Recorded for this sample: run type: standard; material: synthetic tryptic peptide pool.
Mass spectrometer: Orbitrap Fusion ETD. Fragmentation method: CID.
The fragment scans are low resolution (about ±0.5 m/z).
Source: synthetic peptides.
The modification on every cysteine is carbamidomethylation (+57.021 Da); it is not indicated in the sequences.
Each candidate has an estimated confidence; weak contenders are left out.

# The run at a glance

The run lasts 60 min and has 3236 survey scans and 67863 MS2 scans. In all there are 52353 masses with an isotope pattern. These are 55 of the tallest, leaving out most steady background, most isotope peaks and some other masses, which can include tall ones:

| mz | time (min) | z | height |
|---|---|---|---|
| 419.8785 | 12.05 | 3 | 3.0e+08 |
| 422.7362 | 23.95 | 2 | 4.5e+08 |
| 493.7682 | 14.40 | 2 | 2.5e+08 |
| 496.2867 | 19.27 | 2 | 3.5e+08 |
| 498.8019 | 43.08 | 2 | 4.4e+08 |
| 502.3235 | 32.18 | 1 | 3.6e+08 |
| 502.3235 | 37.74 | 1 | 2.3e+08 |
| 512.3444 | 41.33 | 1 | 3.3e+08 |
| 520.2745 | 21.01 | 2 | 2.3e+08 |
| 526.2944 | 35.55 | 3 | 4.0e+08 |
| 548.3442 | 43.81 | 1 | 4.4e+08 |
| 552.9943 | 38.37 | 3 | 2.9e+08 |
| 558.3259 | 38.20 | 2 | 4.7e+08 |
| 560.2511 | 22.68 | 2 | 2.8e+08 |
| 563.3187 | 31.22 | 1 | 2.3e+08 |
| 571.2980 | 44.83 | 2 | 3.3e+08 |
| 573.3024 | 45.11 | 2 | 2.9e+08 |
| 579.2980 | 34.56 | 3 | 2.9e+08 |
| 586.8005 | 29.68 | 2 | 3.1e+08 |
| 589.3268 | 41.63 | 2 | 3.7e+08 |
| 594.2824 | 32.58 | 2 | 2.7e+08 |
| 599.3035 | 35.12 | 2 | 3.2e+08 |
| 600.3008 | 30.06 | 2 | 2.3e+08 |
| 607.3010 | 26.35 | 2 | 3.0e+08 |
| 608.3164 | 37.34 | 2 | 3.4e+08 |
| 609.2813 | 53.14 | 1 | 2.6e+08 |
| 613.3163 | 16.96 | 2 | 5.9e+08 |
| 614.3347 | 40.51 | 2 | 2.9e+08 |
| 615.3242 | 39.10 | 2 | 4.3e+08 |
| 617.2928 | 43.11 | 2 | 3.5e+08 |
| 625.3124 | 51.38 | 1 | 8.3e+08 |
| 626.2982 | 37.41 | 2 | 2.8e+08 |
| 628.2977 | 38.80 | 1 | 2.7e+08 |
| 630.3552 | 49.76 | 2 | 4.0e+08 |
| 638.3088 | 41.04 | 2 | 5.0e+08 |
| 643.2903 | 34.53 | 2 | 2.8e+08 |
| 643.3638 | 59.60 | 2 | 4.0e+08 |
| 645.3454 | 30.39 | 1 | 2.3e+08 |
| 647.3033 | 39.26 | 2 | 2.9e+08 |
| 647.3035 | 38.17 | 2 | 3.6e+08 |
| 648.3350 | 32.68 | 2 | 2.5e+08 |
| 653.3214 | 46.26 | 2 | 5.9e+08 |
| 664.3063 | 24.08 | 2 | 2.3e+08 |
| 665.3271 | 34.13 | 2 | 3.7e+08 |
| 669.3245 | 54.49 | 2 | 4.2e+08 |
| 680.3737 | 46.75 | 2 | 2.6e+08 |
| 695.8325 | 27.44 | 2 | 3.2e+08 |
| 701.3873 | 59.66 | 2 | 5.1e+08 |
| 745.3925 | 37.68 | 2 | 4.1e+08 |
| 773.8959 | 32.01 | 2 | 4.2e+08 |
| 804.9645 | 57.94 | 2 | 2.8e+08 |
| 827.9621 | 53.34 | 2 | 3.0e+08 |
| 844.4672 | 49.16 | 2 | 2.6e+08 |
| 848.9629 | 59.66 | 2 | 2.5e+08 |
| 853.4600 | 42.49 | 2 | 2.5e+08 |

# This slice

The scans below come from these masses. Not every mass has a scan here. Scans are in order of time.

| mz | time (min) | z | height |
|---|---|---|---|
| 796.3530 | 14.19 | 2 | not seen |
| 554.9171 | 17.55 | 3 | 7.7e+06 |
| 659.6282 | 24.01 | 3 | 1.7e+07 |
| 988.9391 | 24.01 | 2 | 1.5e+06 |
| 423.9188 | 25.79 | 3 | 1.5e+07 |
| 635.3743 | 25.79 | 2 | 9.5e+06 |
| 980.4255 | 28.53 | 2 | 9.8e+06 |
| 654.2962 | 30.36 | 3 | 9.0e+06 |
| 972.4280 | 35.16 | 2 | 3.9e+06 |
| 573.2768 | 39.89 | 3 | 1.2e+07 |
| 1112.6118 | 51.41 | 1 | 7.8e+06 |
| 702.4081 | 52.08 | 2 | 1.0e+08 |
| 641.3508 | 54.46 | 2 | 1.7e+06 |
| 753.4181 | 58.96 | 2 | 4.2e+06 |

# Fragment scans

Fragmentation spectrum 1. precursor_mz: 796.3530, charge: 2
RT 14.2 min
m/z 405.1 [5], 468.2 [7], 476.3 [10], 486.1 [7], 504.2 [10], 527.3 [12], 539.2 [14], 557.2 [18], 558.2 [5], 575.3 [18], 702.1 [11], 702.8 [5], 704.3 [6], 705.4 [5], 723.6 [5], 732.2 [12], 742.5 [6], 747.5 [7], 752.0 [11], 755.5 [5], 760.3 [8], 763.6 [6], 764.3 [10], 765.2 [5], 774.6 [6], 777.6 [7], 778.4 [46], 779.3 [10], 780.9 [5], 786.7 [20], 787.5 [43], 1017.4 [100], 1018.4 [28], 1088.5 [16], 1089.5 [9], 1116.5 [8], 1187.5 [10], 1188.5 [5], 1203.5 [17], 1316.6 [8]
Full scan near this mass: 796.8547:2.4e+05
Peak identities: y(9) or b(10) = 1017.4, precursor-H2O 2+ = 787.5, b(6) or y(5) = 575.3, b(6)-H2O = 557.2, y(11) = 1203.5, y(10) = 1088.5, b(5) = 504.2, b(12) = 1187.5, y(4) = 476.3, y(10) M+1 = 1089.5, b(11) = 1116.5, b(13) = 1316.6, b(5)-H2O = 486.1, y(6) = 704.3, b(12) M+1 = 1188.5, y(3) = 405.1
Candidates, best first:
#1 TSAEDAPSEEVAEEK (0.99)

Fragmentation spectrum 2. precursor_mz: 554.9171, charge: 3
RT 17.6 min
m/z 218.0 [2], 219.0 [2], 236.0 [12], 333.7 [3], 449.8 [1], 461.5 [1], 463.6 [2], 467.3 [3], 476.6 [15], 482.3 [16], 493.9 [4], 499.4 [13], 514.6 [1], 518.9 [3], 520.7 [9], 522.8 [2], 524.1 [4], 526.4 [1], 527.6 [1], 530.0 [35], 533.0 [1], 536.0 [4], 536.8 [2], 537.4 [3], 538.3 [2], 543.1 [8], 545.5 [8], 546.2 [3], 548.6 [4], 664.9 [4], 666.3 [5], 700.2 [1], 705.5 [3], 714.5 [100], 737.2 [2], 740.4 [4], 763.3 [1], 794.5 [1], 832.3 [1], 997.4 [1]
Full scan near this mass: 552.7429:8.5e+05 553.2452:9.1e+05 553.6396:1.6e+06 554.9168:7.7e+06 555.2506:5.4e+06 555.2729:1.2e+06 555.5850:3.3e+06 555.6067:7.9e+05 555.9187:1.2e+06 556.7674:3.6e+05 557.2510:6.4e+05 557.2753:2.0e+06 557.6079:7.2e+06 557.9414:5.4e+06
Peak identities: b(12) 2+ = 714.5, b(13) 3+ = 530.0, b(12) 3+ = 476.6, y(8) 2+ = 499.4, y(2) = 236.0, b(6) = 666.3, b(11) 2+ = 664.9, b(6) 2+ = 333.7, b(12)-H2O 2+ = 705.5, b(9)-H2O 2+ = 518.9, b(8) 2+ = 463.6
Candidates, best first:
#1 IHTGEQPYKCNVCG (0.99)

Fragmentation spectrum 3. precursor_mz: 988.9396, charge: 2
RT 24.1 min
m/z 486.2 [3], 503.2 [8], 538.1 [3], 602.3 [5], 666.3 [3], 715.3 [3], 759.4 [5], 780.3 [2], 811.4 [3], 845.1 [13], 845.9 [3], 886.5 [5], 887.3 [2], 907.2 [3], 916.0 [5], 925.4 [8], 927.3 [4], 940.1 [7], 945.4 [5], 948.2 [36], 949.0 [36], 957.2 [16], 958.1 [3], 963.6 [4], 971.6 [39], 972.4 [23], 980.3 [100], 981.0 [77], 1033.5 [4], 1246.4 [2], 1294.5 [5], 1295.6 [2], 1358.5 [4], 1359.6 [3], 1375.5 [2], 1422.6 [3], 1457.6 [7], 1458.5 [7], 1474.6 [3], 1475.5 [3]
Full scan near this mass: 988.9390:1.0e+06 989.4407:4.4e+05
Peak identities: precursor-H2O 2+ = 980.3, y(14) 2+ = 845.1, y(4) = 503.2, y(15) 2+ = 925.4, b(12)-NH3 = 1457.6, b(12)-NH3 M+1 = 1458.5, y(5) = 602.3, y(8) = 886.5, y(11) = 1294.5, b(11)-NH3 = 1358.5, y(9) = 1033.5, b(7)-NH3 = 927.3, y(7)-H2O = 811.4, b(11)-NH3 M+1 = 1359.6, y(6) = 715.3, y(12) = 1422.6, y(4)-NH3 = 486.2, b(5)-NH3 = 666.3, b(12) = 1474.6, b(12) M+1 = 1475.5, b(4)-NH3 = 538.1, b(11) = 1375.5, y(11) M+1 = 1295.6, y(8) M+1 = 887.3, b(6)-NH3 = 780.3
Candidates, best first:
#1 QCHEQNM(+15.99)FGNIVNQNK (0.99)

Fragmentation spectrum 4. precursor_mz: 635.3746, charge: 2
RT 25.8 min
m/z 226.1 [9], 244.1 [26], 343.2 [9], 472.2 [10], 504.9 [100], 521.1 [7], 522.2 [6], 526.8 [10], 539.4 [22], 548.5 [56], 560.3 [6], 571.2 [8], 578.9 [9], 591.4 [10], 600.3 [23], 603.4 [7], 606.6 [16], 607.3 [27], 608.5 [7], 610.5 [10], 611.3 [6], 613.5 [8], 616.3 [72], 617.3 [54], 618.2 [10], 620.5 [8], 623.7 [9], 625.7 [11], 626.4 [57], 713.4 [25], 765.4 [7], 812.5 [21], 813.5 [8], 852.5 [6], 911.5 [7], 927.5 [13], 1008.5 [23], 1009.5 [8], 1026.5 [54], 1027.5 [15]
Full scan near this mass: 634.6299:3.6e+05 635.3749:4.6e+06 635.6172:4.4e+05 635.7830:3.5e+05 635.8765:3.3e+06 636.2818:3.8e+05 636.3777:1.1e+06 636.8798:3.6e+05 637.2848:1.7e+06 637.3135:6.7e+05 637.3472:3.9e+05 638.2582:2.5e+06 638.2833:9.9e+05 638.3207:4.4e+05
Peak identities: y(9) 2+ = 504.9, precursor-H2O 2+ = 626.4, y(10) 2+ = 548.5, b(10) = 1026.5, y(2) = 244.1, y(6) = 713.4, y(9) or b(10)-H2O = 1008.5, y(5) = 600.3, y(10)-H2O 2+ or b(6)-H2O = 539.4, y(7) = 812.5, b(10) M+1 = 1027.5, b(9) = 927.5, y(4) = 472.2, y(2)-H2O = 226.1, y(3) = 343.2, y(7) M+1 = 813.5, y(8) = 911.5
Candidates, best first:
#1 SSSPVVLKEVPK (0.99)

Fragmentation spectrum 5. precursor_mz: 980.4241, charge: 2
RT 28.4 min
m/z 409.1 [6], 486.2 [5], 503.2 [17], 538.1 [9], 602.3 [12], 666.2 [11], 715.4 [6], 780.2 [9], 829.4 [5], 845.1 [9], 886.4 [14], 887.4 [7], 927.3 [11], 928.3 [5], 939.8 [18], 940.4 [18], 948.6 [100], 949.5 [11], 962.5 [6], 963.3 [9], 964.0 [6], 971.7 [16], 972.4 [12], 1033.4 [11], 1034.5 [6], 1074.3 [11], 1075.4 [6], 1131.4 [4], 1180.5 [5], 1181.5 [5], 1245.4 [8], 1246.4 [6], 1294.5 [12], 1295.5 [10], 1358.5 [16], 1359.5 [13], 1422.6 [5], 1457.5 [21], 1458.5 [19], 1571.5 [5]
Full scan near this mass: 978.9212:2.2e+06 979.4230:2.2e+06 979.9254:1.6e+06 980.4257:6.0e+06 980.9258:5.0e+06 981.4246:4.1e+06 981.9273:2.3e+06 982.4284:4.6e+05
Relative to scan 3, this peptide measures about 17.03 Da lighter. Recurring here: that scan's y(4), y(5), y(6), y(8), y(9), y(11), y(12) and y(14) 2+. Moved by the same mass: scan 3's b(11) to 1358.5, b(12) to 1457.5.
Peak identities: b(12) = 1457.5, b(12) M+1 = 1458.5, y(4) = 503.2, b(11) = 1358.5, y(8) = 886.4, b(11) M+1 = 1359.5, y(11) = 1294.5, y(5) = 602.3, b(5) = 666.2, b(8) = 1074.3, b(7) = 927.3, y(9) = 1033.4, y(11) M+1 = 1295.5, y(14) 2+ = 845.1, b(6) = 780.2, b(4) = 538.1, b(10) = 1245.4, y(8) M+1 = 887.4, b(8) M+1 = 1075.4, b(10) M+1 = 1246.4, y(9) M+1 = 1034.5, y(6) = 715.4, b(3) = 409.1, y(7) = 829.4, y(12) = 1422.6, b(7) M+1 = 928.3, y(4)-NH3 = 486.2, y(10) = 1180.5, b(13) = 1571.5, b(9) = 1131.4
Candidates, best first:
#1 (-17.03)-QCHEQNM(+15.99)FGNIVNQNK (0.99)

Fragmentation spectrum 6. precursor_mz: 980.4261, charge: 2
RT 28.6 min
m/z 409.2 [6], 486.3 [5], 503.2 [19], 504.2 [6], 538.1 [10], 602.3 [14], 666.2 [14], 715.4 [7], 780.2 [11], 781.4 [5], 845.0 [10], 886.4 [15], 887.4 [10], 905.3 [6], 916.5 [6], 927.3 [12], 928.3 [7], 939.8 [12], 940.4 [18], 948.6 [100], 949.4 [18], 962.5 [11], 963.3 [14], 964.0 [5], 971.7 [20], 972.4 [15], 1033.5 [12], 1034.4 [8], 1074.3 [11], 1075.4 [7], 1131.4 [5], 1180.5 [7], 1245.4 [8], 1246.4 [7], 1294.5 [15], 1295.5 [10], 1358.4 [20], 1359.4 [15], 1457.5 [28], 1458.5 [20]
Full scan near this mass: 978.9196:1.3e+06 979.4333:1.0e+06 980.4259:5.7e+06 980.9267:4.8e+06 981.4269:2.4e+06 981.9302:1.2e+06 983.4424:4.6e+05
Same precursor as scan 5 and at about the same time. Shared peaks include scan 5's y(4), y(5), y(6), y(8), y(9), y(10), y(11) and y(14) 2+.
Peak identities: b(12) = 1457.5, b(12) M+1 = 1458.5, b(11) = 1358.4, y(4) = 503.2, y(11) = 1294.5, b(11) M+1 = 1359.4, y(8) = 886.4, y(5) = 602.3, b(5) = 666.2, b(7) = 927.3, y(9) = 1033.5, b(6) = 780.2, b(8) = 1074.3, y(8) M+1 = 887.4, y(11) M+1 = 1295.5, b(4) = 538.1, y(14) 2+ = 845.0, y(9) M+1 = 1034.4, b(10) = 1245.4, b(7) M+1 = 928.3, y(6) = 715.4, b(10) M+1 = 1246.4, b(8) M+1 = 1075.4, y(10) = 1180.5, y(4) M+1 = 504.2, b(3) = 409.2, b(9) = 1131.4, b(6) M+1 = 781.4, y(4)-NH3 = 486.3
Candidates, best first:
#1 (-17.03)-QCHEQNM(+15.99)FGNIVNQNK (0.99)

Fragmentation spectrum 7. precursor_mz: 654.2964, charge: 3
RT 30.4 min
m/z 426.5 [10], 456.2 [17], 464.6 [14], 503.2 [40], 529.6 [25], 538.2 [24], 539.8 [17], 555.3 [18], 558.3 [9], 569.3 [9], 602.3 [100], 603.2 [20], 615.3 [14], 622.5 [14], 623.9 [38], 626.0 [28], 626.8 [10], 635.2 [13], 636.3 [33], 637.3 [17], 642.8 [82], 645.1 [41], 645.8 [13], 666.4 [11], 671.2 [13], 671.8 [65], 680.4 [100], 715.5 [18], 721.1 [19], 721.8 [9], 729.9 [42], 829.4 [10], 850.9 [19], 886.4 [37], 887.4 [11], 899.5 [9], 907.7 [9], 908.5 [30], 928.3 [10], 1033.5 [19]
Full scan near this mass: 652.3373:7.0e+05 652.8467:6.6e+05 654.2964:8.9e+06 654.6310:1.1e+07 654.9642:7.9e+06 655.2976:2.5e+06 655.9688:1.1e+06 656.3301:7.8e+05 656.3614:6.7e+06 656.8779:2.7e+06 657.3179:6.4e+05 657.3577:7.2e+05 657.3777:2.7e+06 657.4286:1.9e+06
Relative to scan 3, the neutral mass is about 16.00 Da lighter. Shared peaks include scan 3's y(4), y(5), y(6), y(8) and y(9).
Peak identities: y(5) = 602.3, b(11) 2+ = 680.4, b(12) 2+ = 729.9, y(4) = 503.2, b(10) 2+ = 623.9, y(8) = 886.4, b(8) 2+ or b(4)-NH3 = 538.2, y(5) M+1 = 603.2, b(14) 2+ = 850.9, y(9) = 1033.5, y(6) = 715.5, b(7) 2+ = 464.6, b(11)-H2O 2+ = 671.2, y(8) M+1 = 887.4, y(7) = 829.4, b(7) = 928.3
Candidates, best first:
#1 QCHEQNMFGNIVNQNK (0.99)

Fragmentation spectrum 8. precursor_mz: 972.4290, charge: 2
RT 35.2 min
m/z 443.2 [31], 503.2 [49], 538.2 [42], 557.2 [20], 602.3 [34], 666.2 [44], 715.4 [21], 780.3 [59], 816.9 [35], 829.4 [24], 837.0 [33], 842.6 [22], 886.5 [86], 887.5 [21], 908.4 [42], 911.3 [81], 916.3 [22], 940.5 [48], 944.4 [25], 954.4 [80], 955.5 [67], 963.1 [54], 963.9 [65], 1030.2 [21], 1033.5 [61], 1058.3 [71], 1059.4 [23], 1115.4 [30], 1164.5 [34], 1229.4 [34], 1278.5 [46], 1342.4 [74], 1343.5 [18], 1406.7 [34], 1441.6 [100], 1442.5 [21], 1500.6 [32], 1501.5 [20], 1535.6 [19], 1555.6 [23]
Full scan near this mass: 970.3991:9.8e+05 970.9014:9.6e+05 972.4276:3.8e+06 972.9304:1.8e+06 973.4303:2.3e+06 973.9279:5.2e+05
Against scan 5, the neutral mass is about 15.99 Da lighter. Shared peaks include that scan's b(5), b(6), y(4), y(5), y(6), y(7), y(8) and y(9). Moved by the same mass: that scan's b(7) to 911.3, b(8) to 1058.3, b(9) to 1115.4, b(10) to 1229.4, b(11) to 1342.4.
Peak identities: b(12) = 1441.6, y(8) = 886.5, b(7) = 911.3, b(11) = 1342.4, b(8) = 1058.3, y(9) = 1033.5, b(6) = 780.3, precursor-H2O 2+ = 963.1, y(4) = 503.2, y(11) = 1278.5, b(5) = 666.2, b(4) = 538.2, b(10) = 1229.4, y(12) = 1406.7, y(5) = 602.3, y(10) = 1164.5, y(14) 2+ = 837.0, b(9) = 1115.4, y(7) = 829.4, b(8) M+1 = 1059.4, b(13) = 1555.6, b(14) 2+ = 842.6, y(6) = 715.4, b(12) M+1 = 1442.5, y(8) M+1 = 887.5, y(13) = 1535.6, b(11) M+1 = 1343.5
Candidates, best first:
#1 (-17.03)-QCHEQNMFGNIVNQNK (0.99)

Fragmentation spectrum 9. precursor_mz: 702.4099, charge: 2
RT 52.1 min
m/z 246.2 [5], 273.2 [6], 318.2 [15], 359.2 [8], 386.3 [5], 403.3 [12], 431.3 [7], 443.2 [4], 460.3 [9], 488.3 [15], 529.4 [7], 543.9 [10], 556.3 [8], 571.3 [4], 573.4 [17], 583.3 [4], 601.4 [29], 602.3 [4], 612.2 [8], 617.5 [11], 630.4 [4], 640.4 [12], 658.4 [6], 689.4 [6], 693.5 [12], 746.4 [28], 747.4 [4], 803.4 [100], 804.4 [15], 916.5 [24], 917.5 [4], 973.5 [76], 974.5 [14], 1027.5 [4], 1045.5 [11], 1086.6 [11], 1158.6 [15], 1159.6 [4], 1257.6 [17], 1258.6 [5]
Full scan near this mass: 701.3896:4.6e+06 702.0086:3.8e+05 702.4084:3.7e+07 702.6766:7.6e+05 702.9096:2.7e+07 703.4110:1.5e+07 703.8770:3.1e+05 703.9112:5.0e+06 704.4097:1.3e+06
Peak identities: y(8) = 803.4, y(10) = 973.5, b(6) = 601.4, y(7) = 746.4, y(9) = 916.5, a(6) = 573.4, b(13) = 1257.6, b(5) = 488.3, b(12) = 1158.6, y(8) M+1 = 804.4, b(3) = 318.2, y(10) M+1 = 974.5, precursor-H2O 2+ = 693.5, b(7)-H2O = 640.4, a(4) = 403.3, y(12) 2+ = 617.5, y(11) = 1086.6, b(11) = 1045.5, y(11) 2+ = 543.9, a(5) = 460.3, y(3) = 359.2, b(4) = 431.3, y(5) = 529.4, b(7) = 658.4, y(6) = 689.4, y(2) = 246.2, b(13) M+1 = 1258.6, b(6)-H2O = 583.3, y(7) M+1 = 747.4, a(7) = 630.4, b(6) M+1 = 602.3, y(9) M+1 = 917.5, b(11)-H2O = 1027.5, b(12) M+1 = 1159.6
Candidates, best first:
#1 LGFLGLGGCGLIVK (0.99)

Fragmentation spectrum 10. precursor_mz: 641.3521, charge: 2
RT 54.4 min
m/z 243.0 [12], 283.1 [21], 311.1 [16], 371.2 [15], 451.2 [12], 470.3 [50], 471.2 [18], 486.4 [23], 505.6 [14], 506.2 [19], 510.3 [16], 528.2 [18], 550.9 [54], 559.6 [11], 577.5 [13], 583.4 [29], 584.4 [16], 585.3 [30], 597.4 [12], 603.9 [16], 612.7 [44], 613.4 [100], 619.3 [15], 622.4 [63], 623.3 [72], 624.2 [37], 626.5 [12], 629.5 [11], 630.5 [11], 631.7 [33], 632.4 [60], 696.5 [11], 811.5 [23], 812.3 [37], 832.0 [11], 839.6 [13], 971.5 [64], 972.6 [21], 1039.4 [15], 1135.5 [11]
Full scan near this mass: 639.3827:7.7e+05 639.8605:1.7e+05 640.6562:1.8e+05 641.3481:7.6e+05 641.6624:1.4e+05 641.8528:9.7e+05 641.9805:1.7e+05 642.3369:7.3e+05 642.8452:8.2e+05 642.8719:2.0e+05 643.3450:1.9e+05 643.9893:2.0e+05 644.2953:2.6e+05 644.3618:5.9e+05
Peak identities: y(8) = 971.5, precursor-H2O 2+ = 632.4, y(9)-H2O 2+ = 550.9, y(4) = 470.3, b(6) = 812.3, y(5) = 583.4, y(8) 2+ = 486.4, y(7) = 811.5, a(2) = 283.1, y(8) M+1 = 972.6, b(3) = 471.2, b(2) = 311.1, b(9) = 1135.5, y(6) = 696.5
Candidates, best first:
#1 YFCDLLPLLK (0.98)

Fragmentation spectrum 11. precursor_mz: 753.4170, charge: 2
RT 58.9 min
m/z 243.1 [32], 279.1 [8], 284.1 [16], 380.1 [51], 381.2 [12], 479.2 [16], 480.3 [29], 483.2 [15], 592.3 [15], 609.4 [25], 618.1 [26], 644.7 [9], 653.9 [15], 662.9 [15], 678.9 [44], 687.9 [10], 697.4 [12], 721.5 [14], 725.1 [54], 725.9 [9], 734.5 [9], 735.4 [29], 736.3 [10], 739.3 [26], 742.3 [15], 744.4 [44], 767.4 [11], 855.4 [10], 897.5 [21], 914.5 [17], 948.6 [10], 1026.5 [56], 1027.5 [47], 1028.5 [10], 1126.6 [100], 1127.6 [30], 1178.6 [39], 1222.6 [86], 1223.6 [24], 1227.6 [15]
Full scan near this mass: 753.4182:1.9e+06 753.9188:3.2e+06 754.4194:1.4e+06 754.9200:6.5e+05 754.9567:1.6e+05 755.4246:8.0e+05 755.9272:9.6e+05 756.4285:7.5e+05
Peak identities: b(11) = 1126.6, y(11) = 1222.6, y(9) = 1026.5, y(3) = 380.1, precursor-H2O 2+ = 744.4, b(11) M+1 = 1127.6, b(5) = 480.3, y(6) = 739.3, b(6) = 609.4, y(11) M+1 = 1223.6, y(8) = 897.5, b(9) = 914.5, y(4) = 479.2, b(3) = 284.1, b(12) = 1227.6, y(5) = 592.3, b(4) = 381.2, b(8) = 767.4, y(2) = 279.1
Candidates, best first:
#1 LAVPVEGTFLVTM(+15.99)L (0.99)

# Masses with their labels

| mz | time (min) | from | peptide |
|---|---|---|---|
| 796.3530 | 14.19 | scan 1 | TSAEDAPSEEVAEEK |
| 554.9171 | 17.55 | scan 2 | IHTGEQPYKCNVCG |
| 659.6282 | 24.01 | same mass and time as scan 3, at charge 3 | QCHEQNM(+15.99)FGNIVNQNK |
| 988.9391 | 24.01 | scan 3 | QCHEQNM(+15.99)FGNIVNQNK |
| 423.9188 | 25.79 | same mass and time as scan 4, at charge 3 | SSSPVVLKEVPK |
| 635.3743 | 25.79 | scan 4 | SSSPVVLKEVPK |
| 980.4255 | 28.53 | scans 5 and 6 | (-17.03)-QCHEQNM(+15.99)FGNIVNQNK |
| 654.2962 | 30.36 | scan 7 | QCHEQNMFGNIVNQNK |
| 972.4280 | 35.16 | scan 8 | (-17.03)-QCHEQNMFGNIVNQNK |
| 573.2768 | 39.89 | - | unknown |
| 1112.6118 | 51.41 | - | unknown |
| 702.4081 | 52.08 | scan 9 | LGFLGLGGCGLIVK |
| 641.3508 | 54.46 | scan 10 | YFCDLLPLLK |
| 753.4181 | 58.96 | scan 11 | LAVPVEGTFLVTM(+15.99)L |